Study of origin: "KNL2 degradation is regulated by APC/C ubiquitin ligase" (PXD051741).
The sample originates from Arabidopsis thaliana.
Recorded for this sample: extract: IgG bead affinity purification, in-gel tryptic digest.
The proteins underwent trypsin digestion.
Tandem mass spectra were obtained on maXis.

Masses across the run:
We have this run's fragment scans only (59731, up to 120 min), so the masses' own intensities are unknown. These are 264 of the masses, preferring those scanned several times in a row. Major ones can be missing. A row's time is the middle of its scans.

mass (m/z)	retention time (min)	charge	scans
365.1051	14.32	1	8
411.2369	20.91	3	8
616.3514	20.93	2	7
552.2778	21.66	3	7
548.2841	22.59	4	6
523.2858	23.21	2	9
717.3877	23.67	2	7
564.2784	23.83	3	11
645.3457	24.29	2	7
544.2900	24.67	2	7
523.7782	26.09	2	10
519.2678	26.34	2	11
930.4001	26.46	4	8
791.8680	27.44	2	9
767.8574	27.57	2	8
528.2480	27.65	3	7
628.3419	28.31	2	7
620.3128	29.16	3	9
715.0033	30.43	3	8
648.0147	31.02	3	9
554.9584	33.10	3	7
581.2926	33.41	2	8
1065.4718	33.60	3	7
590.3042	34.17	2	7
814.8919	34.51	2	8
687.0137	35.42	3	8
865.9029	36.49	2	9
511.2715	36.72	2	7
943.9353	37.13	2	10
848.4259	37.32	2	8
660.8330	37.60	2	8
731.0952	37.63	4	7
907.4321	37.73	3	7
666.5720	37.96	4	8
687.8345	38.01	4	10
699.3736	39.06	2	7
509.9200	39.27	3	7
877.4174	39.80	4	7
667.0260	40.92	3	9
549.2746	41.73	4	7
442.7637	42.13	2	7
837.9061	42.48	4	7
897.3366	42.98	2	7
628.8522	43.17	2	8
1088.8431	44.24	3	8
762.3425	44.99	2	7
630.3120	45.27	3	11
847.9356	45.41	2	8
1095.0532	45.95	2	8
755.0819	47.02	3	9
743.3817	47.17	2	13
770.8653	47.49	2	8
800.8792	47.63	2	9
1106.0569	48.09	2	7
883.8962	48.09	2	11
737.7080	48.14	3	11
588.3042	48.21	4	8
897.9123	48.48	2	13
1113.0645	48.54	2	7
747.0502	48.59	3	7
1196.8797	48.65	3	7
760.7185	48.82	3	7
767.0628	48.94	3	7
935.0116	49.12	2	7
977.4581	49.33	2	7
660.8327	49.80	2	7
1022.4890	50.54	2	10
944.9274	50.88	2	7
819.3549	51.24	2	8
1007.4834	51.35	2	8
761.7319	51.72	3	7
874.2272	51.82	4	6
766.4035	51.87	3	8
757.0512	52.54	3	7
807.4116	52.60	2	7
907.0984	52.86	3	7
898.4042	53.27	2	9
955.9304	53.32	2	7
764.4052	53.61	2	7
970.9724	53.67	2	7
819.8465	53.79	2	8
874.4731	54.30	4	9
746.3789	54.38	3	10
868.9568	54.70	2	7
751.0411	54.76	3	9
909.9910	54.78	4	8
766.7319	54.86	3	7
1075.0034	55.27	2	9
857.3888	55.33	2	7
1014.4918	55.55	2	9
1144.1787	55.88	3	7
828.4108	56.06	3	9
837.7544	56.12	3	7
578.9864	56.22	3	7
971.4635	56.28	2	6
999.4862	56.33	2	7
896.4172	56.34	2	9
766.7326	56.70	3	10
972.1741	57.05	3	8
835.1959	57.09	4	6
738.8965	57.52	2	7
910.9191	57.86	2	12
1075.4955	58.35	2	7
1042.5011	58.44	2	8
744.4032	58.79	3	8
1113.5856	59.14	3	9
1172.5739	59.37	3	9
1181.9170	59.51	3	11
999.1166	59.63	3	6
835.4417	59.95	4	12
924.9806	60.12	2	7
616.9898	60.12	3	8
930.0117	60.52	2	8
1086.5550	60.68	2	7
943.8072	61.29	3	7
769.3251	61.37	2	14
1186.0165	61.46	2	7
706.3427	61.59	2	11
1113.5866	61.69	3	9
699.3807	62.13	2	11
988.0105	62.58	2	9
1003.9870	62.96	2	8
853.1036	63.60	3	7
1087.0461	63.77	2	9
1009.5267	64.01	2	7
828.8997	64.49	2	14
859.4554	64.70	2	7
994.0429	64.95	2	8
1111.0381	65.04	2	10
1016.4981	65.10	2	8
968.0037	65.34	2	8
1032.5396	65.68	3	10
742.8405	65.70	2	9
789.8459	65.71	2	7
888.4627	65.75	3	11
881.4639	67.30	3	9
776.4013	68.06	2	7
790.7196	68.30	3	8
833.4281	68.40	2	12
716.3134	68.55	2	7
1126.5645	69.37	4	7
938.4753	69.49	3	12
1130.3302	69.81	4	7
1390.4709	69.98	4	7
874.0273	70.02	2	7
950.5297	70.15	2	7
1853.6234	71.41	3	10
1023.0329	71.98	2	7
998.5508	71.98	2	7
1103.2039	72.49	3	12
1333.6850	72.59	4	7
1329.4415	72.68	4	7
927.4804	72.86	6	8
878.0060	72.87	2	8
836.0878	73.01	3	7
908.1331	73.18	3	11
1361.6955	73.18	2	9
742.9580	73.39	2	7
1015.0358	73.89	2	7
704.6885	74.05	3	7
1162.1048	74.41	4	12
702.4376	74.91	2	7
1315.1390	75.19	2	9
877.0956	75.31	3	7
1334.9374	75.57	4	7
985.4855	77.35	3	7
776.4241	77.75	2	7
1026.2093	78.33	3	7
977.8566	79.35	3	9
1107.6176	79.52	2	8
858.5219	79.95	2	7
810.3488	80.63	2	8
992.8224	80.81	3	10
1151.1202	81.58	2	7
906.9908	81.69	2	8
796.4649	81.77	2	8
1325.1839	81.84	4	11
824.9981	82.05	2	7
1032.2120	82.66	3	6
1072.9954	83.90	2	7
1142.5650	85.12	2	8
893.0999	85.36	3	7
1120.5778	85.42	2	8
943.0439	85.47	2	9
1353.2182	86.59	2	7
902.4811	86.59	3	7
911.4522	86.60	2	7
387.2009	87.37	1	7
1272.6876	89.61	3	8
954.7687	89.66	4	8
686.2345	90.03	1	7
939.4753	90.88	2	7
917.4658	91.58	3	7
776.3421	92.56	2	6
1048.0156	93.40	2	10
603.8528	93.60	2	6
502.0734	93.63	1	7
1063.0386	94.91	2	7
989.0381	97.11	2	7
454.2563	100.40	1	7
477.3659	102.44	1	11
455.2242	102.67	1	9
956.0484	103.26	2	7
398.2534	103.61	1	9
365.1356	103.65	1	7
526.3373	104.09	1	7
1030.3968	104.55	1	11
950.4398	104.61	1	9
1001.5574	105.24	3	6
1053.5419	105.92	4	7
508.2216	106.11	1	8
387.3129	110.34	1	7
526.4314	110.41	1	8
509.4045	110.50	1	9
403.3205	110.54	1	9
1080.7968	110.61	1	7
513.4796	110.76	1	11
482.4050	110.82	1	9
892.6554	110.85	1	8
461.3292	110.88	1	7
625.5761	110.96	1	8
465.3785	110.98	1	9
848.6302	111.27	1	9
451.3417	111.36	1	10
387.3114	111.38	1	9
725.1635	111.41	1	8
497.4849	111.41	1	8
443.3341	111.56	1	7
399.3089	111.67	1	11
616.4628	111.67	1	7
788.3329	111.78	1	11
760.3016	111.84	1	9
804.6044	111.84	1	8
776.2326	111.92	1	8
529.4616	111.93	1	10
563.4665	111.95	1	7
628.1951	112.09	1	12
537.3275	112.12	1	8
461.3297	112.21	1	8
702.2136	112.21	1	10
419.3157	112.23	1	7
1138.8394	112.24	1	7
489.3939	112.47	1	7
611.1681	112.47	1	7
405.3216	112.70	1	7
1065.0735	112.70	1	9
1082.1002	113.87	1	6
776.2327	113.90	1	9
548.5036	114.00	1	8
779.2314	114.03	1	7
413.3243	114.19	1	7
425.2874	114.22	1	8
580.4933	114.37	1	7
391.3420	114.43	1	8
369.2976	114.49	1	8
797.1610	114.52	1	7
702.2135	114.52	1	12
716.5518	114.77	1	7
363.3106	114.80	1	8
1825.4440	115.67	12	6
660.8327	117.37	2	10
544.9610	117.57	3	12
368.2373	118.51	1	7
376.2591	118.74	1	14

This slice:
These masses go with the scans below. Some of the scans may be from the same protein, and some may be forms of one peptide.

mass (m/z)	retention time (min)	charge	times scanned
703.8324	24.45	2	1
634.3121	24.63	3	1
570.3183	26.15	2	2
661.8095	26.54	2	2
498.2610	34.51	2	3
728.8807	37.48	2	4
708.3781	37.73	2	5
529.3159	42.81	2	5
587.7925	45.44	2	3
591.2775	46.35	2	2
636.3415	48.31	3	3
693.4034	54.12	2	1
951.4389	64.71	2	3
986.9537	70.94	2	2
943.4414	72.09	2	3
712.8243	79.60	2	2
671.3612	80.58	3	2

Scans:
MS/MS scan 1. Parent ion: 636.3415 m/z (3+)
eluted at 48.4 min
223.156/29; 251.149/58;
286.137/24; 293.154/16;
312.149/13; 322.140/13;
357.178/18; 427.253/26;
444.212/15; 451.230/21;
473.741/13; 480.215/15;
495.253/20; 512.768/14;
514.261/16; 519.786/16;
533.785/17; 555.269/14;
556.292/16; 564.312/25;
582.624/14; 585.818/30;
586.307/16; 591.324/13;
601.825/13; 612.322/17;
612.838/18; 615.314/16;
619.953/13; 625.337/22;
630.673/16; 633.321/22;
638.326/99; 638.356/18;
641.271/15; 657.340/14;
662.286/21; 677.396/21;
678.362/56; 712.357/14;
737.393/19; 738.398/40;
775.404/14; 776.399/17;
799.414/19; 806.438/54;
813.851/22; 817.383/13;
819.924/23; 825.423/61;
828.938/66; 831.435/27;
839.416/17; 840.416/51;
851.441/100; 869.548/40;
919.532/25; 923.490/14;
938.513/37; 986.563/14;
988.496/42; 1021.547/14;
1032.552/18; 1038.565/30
Ion assignments:
223.156  a2
251.149  b2
427.253  int(LEAL)
451.230  b4
519.786  b9-18^2
564.312  b5
585.818  b10^2
630.673  precursor-17^3
638.326  y6
677.396  b6
737.393  y7
806.438  b7
819.924  y15-18^2
828.938  y15^2
831.435  b15^2
851.441  y8
919.532  b8
988.496  y9
1038.565  b9-18
Assignment: HLEALIELHNVTGSFAR
Confidence in the match: very high

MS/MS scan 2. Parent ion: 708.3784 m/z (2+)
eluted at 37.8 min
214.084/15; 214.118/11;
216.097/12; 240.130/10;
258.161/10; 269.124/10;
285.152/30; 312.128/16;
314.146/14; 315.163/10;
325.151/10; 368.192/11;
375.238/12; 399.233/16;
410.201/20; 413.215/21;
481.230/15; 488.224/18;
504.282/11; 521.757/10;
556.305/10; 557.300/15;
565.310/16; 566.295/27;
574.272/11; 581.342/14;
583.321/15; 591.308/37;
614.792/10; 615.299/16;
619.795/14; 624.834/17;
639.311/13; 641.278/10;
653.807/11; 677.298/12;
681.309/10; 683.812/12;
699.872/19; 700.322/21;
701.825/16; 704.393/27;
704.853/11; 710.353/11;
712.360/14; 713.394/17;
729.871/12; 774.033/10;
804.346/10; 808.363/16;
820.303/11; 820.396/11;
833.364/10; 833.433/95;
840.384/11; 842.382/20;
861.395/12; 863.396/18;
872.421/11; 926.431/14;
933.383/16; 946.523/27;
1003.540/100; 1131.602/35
Ion assignments:
214.118  b3
285.152  b4
314.146  int(GAQG)
375.238  y3
413.215  b5
504.282  y4
557.300  y10-18^2
565.310  b7-18
566.295  y10^2
574.272  y5-17
583.321  b7
591.308  y5
699.872  precursor-17^2
704.393  y6
712.360  b8
833.433  y7
946.523  y8
1003.540  y9
1131.602  y10
Assignment: GVGAQGIELSETVR
Confidence in the match: very high

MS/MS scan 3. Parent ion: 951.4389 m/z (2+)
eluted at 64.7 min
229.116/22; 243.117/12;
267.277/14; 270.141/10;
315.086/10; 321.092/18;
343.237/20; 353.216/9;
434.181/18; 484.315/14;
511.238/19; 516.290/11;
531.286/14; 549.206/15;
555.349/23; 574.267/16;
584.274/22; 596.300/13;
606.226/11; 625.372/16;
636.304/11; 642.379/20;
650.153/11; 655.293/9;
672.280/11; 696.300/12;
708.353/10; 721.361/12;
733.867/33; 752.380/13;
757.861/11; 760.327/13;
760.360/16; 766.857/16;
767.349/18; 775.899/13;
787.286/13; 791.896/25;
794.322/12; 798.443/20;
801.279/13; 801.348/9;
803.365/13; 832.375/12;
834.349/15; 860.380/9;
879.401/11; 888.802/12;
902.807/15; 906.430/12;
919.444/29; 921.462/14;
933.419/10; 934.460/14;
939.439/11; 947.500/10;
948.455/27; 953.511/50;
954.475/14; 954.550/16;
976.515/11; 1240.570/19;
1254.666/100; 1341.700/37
Ion assignments:
321.092  b2
434.181  b3
549.206  b4
834.349  b14-17^2
939.439  y8
1240.570  y11
Assignment: [Acetyl]-MM[Oxidation]LDLGPFSDEKFDAK
Confidence in the match: low
Competing matches: [Acetyl]-M[Oxidation]MLDLGPFSDEKFDAK - very low
The doubt is over which residue is modified.

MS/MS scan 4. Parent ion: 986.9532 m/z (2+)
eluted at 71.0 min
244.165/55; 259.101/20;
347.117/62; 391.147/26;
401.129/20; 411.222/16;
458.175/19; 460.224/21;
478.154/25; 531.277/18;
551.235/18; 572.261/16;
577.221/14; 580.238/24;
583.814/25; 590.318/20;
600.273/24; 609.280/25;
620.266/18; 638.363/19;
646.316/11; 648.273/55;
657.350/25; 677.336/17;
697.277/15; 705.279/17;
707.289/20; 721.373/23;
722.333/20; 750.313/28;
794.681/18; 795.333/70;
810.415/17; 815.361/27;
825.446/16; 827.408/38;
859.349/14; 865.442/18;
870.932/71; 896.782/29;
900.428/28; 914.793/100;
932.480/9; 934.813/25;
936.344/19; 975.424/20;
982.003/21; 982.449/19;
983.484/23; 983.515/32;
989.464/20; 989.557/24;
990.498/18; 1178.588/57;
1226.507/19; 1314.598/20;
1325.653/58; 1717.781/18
Ion assignments:
244.165  y2
347.117  b2
391.147  int(C[Carbamidomethyl]MV)
478.154  b3
577.221  b4
620.266  a5
648.273  b5
795.333  b6
1178.588  y10
1325.653  y11
Assignment: WC[Carbamidomethyl]MVAFPDDYMTLVPK
Confidence in the match: high

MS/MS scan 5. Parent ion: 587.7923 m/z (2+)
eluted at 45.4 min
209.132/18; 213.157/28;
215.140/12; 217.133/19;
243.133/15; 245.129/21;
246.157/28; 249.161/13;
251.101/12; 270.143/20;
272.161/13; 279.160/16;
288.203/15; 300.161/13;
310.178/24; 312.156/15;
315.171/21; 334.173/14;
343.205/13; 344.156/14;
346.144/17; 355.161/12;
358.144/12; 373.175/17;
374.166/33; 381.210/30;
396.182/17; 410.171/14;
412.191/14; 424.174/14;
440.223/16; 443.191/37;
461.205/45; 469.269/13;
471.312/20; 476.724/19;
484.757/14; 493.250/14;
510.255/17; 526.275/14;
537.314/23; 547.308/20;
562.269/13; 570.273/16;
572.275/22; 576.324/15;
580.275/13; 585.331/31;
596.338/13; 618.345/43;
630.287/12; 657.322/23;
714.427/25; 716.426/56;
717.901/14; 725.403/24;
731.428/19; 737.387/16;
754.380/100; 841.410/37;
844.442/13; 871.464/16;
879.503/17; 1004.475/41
Ion assignments:
334.173  b3
381.210  y3
510.255  y4
657.322  y5
754.380  y6
841.410  y7
1004.475  y8
Assignment: AVYSPFESFK
Confidence in the match: very high

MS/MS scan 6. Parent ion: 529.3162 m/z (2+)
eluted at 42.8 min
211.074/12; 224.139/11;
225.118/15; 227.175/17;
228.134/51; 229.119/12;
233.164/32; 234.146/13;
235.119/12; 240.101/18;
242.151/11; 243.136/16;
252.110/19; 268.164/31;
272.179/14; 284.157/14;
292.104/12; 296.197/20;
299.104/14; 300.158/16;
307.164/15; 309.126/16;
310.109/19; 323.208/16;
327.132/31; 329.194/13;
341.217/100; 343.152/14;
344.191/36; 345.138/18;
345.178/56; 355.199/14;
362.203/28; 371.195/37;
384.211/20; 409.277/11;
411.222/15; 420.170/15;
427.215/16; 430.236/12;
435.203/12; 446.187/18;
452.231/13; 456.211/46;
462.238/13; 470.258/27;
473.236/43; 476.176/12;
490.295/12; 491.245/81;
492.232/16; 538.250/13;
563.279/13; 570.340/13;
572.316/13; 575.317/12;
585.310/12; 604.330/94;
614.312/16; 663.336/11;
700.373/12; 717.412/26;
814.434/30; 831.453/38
Ion assignments:
227.175  b2
234.146  y2
323.208  b3-18
327.132  int(EQS-18)
341.217  b3
344.191  y3-18
345.138  int(EQS)
345.178  y3-17
362.203  y3
371.195  int(LEQ)
470.258  int(NLLE)
473.236  y4-18
491.245  y4
604.330  y5
717.412  y6
814.434  y7-17
831.453  y7
Assignment: LLNLLEQSK
Confidence in the match: very high

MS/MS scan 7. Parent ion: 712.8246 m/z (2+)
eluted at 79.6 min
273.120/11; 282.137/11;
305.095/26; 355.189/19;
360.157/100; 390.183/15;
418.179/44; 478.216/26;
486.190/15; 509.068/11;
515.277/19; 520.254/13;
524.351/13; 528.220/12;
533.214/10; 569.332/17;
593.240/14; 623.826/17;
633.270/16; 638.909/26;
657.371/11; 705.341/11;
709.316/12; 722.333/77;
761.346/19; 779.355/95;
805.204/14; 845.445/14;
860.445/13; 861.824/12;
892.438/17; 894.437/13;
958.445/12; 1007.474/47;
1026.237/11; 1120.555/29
Ion assignments:
305.095  b2
360.157  int(MLD)
390.183  y7^2
418.179  b3
478.216  y4
533.214  b4
722.333  y6
761.346  y7-18
779.355  y7
892.438  y8
1007.474  y9
1120.555  y10
Assignment: [Acetyl]-MMLDLGPFSDEK
Confidence in the match: very high

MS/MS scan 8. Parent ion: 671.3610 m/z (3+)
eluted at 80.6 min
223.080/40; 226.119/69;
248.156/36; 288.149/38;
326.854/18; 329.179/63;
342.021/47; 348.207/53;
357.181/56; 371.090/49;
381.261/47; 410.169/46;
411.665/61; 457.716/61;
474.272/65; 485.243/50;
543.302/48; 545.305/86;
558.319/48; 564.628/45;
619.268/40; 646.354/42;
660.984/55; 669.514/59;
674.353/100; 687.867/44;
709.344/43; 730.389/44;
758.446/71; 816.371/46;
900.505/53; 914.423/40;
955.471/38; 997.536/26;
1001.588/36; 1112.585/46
Ion assignments:
474.272  y4
545.305  y5
674.353  y6
900.505  y8
914.423  b8
1112.585  b10
Assignment: MEESIPQVVVLLEAAVER
Confidence in the match: high

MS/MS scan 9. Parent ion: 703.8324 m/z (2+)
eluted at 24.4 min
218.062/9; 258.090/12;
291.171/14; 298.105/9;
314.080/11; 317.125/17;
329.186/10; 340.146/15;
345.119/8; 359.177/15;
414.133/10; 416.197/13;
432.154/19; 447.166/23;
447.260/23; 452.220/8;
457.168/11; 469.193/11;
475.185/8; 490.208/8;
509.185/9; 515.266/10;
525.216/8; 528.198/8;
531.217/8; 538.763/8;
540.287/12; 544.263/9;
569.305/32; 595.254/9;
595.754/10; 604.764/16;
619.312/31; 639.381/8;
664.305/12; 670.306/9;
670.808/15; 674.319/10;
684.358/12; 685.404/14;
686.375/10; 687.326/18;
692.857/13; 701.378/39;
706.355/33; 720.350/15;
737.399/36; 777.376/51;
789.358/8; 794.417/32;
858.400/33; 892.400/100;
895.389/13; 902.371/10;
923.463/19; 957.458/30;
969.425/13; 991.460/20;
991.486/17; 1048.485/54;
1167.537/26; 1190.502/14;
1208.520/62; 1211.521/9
Ion assignments:
218.062  int(C[Carbamidomethyl]G)
291.171  y3
359.177  b3
416.197  b4
432.154  int(C[Carbamidomethyl]GVD)
447.260  y5
515.266  b5
544.263  y6-18
595.754  y13-18^2
604.764  y13^2
619.312  y7
687.326  b7
720.350  y8
777.376  y9
892.400  y10
991.460  y11
1048.485  y12
1190.502  y13-18
1208.520  y13
Assignment: VVC[Carbamidomethyl]GVDGTGDGVGSK
Confidence in the match: very high

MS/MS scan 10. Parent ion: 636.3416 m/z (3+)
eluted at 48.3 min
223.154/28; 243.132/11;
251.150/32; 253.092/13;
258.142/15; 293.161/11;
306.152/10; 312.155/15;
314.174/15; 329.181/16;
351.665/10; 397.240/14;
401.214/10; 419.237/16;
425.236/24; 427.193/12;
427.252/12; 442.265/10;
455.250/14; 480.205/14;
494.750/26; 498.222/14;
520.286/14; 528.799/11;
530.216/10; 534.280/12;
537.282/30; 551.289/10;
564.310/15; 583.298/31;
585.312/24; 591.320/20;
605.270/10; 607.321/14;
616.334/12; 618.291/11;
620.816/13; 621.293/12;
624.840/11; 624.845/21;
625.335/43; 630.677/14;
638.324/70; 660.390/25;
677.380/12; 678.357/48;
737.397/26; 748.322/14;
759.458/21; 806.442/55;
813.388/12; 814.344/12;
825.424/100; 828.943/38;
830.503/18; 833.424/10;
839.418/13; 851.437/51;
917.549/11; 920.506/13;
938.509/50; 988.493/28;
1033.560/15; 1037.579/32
Same precursor as scan 1 and at about the same time. Recurring here: that scan's b2, b5, b7, y6, y7, y8, y9 and y15^2.
Ion assignments:
223.154  a2
251.150  b2
427.252  int(LEAL)
494.750  y9^2
528.799  b9^2
537.282  y5
551.289  y10^2
564.310  b5
621.293  y6-17
630.677  precursor-17^3
638.324  y6
737.397  y7
806.442  b7
828.943  y15^2
833.424  y8-18
851.437  y8
988.493  y9
Assignment: HLEALIELHNVTGSFAR
Confidence in the match: very high

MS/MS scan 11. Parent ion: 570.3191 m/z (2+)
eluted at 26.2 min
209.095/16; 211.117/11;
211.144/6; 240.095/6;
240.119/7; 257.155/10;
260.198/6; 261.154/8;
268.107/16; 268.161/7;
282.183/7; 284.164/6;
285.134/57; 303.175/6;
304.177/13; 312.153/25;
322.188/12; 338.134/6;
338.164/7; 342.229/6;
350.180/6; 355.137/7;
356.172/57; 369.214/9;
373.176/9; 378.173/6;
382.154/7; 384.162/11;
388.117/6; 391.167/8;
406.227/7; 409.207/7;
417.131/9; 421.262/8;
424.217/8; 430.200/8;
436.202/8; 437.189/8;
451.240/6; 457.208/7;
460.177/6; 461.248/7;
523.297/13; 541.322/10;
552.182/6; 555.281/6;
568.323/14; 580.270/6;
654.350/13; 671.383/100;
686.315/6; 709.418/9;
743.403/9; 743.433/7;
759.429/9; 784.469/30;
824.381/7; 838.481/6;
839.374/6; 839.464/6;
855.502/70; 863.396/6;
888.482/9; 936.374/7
Ion assignments:
211.144  int(LP)
282.183  int(ALP)
285.134  b2
303.175  y2
322.188  int(HAL)
338.164  b3-18
356.172  b3
369.214  int(PLAS)
451.240  b4-18
461.248  y4
654.350  y6-17
671.383  y6
784.469  y7
838.481  y8-17
855.502  y8
Assignment: FHALPLASQR
Confidence in the match: very high

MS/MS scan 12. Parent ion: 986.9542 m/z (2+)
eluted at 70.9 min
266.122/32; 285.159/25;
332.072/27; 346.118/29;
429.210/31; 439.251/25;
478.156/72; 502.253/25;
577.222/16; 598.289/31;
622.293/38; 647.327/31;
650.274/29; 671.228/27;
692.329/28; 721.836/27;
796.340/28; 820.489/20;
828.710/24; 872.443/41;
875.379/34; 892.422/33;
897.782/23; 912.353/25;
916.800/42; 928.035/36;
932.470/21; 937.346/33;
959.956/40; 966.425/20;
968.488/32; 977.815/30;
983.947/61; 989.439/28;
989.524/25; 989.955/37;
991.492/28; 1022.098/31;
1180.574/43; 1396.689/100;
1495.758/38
Ion assignments:
478.156  b3
577.222  b4
1396.689  y12
1495.758  y13
Assignment: WC[Carbamidomethyl]MVAFPDDYMTLVPK
Confidence in the match: low

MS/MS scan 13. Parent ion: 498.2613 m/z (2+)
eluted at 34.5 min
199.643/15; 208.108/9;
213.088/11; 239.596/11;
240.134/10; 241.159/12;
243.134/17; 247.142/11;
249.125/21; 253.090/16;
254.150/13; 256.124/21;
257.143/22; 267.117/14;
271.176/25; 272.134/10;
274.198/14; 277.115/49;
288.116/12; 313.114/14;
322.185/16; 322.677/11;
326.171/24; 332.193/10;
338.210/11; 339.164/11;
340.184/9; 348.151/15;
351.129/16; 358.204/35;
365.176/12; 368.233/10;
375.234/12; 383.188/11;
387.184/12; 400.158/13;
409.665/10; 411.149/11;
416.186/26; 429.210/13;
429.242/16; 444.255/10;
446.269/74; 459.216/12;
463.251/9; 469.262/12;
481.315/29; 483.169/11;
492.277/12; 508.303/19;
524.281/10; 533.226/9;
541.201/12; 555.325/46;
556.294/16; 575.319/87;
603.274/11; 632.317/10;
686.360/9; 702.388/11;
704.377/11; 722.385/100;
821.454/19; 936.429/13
Ion assignments:
256.124  b3-18
271.176  y2-17
358.204  y3-17
375.234  y3
429.242  y4-17
446.269  y4
575.319  y5
603.274  b6-18
704.377  y6-18
722.385  y6
821.454  y7
Assignment: SSVFEASLR
Confidence in the match: very high

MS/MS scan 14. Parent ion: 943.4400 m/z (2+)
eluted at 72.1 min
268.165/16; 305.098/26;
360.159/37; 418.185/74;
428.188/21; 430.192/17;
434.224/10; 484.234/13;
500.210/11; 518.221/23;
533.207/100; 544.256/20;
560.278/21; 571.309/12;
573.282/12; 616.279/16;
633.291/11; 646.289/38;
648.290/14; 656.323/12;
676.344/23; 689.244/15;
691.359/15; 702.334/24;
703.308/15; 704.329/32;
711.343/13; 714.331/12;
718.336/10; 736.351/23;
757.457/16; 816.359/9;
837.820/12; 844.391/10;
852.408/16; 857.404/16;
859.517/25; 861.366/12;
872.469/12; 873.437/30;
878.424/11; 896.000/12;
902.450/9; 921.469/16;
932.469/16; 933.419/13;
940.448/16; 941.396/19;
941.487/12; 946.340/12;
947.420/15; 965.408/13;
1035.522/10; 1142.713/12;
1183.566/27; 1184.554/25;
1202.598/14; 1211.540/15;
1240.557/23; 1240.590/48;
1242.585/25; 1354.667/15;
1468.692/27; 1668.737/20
Compared with scan 7, the neutral mass is about 461.23 Da heavier. Shared peaks include scan 7's b2, b3 and b4. Moved by the same mass: that scan's y6 to 1183.566 (y10 here), y7 to 1240.590 (y11 here), y9 to 1468.692 (y13 here).
Ion assignments:
268.165  int(LGP)
305.098  b2
360.159  int(MLD)
418.185  b3
533.207  b4
646.289  b5
703.308  b6
852.408  y7
861.366  b15-18^2
947.420  b8
1183.566  y10
1240.590  y11
1468.692  y13
1668.737  b14
Assignment: [Acetyl]-MMLDLGPFSDEKFDAK
Confidence in the match: very high

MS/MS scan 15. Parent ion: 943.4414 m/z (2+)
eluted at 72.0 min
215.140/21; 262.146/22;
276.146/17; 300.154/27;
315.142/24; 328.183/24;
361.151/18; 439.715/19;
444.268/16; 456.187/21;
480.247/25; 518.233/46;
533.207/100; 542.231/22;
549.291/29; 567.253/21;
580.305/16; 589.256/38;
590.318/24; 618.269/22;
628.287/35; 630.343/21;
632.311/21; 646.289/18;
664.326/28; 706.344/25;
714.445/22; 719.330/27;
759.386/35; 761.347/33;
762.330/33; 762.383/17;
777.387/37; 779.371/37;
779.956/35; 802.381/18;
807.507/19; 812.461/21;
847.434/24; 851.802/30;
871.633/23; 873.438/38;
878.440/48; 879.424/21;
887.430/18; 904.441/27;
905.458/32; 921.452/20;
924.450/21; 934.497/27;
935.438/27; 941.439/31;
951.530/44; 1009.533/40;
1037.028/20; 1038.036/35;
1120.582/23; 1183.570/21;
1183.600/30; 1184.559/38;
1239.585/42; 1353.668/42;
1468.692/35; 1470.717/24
The same precursor as scan 14 and at about the same time. Shared peaks include that scan's b4, b5, y10 and y13.
Ion assignments:
480.247  y4
533.207  b4
590.318  y5-18
628.287  b5-18
646.289  b5
1183.570  y10
1353.668  y12
1468.692  y13
Assignment: [Acetyl]-MMLDLGPFSDEKFDAK
Confidence in the match: high

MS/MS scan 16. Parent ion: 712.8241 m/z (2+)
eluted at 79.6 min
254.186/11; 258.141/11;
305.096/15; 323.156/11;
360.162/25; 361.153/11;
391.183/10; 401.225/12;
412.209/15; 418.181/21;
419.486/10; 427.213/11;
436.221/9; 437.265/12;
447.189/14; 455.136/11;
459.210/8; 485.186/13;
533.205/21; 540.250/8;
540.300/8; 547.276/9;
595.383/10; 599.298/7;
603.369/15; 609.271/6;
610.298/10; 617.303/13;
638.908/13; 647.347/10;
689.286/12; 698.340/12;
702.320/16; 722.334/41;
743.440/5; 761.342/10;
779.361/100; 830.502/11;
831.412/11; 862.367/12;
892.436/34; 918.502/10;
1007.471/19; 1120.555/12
Same precursor as scan 7 and at about the same time. Shared peaks include that scan's b2, b3, b4, y6, y7, y8, y9 and y10.
Ion assignments:
258.141  y2-18
305.096  b2
391.183  y3
418.181  b3
447.189  int(PFSD)
533.205  b4
617.303  y11-18^2
722.334  y6
761.342  y7-18
779.361  y7
892.436  y8
1007.471  y9
1120.555  y10
Assignment: [Acetyl]-MMLDLGPFSDEK
Confidence in the match: very high

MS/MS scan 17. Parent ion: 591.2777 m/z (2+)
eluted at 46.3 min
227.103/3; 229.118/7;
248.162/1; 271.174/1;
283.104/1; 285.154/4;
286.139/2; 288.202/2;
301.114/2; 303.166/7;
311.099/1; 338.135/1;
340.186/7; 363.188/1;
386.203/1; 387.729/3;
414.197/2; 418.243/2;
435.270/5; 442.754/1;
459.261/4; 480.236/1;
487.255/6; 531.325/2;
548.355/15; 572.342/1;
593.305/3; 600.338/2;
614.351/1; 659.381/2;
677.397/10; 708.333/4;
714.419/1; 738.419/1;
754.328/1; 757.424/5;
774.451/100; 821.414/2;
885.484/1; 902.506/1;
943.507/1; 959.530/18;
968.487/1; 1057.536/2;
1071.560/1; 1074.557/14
Ion assignments:
248.162  y2
363.188  y3
754.328  y6
Assignment: QLWEDFDTK
Confidence in the match: high

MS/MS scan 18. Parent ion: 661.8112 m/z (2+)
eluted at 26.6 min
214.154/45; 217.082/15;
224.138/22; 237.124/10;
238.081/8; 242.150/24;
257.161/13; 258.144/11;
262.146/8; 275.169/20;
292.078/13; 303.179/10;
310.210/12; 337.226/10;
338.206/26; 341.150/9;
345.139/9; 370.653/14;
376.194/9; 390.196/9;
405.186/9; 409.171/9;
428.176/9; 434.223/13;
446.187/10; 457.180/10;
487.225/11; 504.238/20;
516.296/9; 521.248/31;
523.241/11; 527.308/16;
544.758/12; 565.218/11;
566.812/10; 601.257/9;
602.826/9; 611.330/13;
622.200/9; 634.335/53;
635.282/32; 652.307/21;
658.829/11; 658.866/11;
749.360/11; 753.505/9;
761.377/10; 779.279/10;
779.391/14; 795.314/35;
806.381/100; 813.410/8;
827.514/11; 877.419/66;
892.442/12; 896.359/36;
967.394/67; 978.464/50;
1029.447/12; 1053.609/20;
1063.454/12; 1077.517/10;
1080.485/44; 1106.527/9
Ion assignments:
217.082  b2
303.179  y3
345.139  b3
428.176  b4-18
434.223  y4
446.187  b4
521.248  y5
544.758  y11-18^2
634.335  y6
749.360  y7
806.381  y8
877.419  y9
978.464  y10
1106.527  y11
Assignment: SEQTAGDLSMAGR
Confidence in the match: high
Further peaks fit a co-eluting peptide: QIIATC[Carbamidomethyl]MNDQK, charge 2, m/z 661.32; its peaks: b2 242.150, y2 275.169, y3 390.196, y4 504.238, y5 635.282, y6 795.314, y7 896.359, y8 967.394, y9 1080.485

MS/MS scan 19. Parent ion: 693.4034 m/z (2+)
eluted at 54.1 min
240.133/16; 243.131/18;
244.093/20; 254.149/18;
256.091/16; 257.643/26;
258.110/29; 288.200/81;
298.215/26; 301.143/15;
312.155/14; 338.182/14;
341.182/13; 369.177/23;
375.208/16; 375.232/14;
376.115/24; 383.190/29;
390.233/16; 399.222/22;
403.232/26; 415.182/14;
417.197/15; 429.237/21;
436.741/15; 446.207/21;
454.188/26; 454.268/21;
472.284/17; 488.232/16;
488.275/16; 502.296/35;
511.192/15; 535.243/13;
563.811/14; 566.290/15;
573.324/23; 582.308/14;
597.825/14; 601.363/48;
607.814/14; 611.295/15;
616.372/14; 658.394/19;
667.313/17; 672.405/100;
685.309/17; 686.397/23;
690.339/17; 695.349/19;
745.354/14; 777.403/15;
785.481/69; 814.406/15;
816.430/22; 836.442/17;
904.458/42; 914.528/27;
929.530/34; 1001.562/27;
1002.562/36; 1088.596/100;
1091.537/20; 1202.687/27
Ion assignments:
288.200  y2
298.215  b3
403.232  y3
417.197  int(LSSE)
454.268  b5-18
472.284  b5
502.296  y4
601.363  y5
672.405  y6
785.481  y7
914.528  y8
1001.562  y9
1088.596  y10
Assignment: AILSSEIAVVDLR
Confidence in the match: very high

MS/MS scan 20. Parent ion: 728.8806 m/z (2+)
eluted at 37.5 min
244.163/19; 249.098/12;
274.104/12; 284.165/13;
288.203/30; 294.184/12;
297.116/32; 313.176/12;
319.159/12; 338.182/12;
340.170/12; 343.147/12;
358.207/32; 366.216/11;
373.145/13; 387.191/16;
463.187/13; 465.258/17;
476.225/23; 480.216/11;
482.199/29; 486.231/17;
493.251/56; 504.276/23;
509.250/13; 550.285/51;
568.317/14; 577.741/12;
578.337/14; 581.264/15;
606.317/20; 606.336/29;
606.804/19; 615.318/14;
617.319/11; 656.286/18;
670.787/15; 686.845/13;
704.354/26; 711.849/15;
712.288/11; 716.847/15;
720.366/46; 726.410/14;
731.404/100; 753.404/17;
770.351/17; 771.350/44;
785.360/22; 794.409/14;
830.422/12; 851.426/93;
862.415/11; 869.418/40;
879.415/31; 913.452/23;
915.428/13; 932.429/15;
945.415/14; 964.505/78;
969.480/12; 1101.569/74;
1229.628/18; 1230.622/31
Ion assignments:
288.203  y2
338.182  b3-18
465.258  a4
476.225  b4-17
493.251  b4
504.276  y4
578.337  a5
606.317  y10-18^2
606.336  b5
606.804  y10-17^2
615.318  y10^2
704.354  y6
720.366  precursor-17^2
753.404  b6
851.426  y7
964.505  y8
1101.569  y9
1229.628  y10
Assignment: NIQHLFAESELR
Confidence in the match: very high

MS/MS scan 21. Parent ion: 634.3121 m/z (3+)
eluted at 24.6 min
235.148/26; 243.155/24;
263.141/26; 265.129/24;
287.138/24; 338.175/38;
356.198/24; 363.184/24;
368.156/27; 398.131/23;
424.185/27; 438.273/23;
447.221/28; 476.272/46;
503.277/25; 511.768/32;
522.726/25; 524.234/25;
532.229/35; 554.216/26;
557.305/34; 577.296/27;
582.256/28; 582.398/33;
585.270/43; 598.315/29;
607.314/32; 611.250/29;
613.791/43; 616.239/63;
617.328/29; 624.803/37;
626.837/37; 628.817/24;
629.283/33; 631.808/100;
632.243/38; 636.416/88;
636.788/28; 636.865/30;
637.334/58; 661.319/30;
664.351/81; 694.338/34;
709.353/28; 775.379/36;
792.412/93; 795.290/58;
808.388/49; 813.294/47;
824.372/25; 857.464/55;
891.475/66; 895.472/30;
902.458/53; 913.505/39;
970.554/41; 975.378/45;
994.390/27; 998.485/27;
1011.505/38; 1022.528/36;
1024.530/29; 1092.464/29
Ion assignments: none
Assignment: no peptide assigned

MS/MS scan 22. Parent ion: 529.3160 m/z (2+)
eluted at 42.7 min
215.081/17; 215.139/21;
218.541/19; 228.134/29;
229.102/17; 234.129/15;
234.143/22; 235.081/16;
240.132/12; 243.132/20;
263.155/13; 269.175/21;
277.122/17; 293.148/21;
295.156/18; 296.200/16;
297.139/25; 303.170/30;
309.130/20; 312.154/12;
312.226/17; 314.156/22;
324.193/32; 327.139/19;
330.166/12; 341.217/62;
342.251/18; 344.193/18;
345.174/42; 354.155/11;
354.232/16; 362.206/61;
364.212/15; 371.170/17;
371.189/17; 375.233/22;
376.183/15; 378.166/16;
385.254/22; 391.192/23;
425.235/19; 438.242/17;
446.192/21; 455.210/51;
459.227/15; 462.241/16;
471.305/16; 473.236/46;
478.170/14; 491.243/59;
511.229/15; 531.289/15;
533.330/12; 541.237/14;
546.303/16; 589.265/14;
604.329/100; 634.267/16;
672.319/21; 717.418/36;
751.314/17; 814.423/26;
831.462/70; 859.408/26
The same precursor as scan 6 and at about the same time. The peaks in common include that scan's b3, y2, y3, y4, y5, y6 and y7.
Ion assignments:
234.143  y2
324.193  b3-17
341.217  b3
344.193  y3-18
345.174  y3-17
362.206  y3
371.189  int(LEQ)
473.236  y4-18
491.243  y4
604.329  y5
717.418  y6
814.423  y7-17
831.462  y7
Assignment: LLNLLEQSK
Confidence in the match: very high

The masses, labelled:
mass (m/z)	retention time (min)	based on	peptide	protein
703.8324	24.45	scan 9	VVC[Carbamidomethyl]GVDGTGDGVGSK	COG7
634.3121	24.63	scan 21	no label	-
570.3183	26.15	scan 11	FHALPLASQR	COG7
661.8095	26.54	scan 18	SEQTAGDLSMAGR	COG7
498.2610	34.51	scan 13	SSVFEASLR	COG7
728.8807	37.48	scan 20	NIQHLFAESELR	COG7
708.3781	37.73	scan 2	GVGAQGIELSETVR	COG7
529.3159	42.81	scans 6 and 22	LLNLLEQSK	COG7
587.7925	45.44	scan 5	AVYSPFESFK	COG7
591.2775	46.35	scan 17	QLWEDFDTK	COG7
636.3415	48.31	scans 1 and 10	HLEALIELHNVTGSFAR	COG7
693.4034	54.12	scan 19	AILSSEIAVVDLR	COG7
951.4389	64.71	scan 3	[Acetyl]-MM[Oxidation]LDLGPFSDEKFDAK (site uncertain)	COG7
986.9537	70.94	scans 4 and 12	WC[Carbamidomethyl]MVAFPDDYMTLVPK	COG7
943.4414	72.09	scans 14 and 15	[Acetyl]-MMLDLGPFSDEKFDAK	COG7
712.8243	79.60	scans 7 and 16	[Acetyl]-MMLDLGPFSDEK	COG7
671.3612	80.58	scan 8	MEESIPQVVVLLEAAVER	COG7

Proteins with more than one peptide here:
- Scans 1, 2, 3, 4, 5, 6, 7, 8, 9, 10, 11, 13, 14, 15, 16, 17, 18, 19, 20 and 22: 15 peptides of Conserved oligomeric Golgi complex subunit 7 (COG7, Q9FGN0). These scans cover residues 1-16, 233-241, 293-308, 361-389, 397-406, 415-427, 433-446, 448-465, 502-516, 558-566, 594-606, 626-634 and 638-647 of its 836 residues. Scan 12 may belong here too.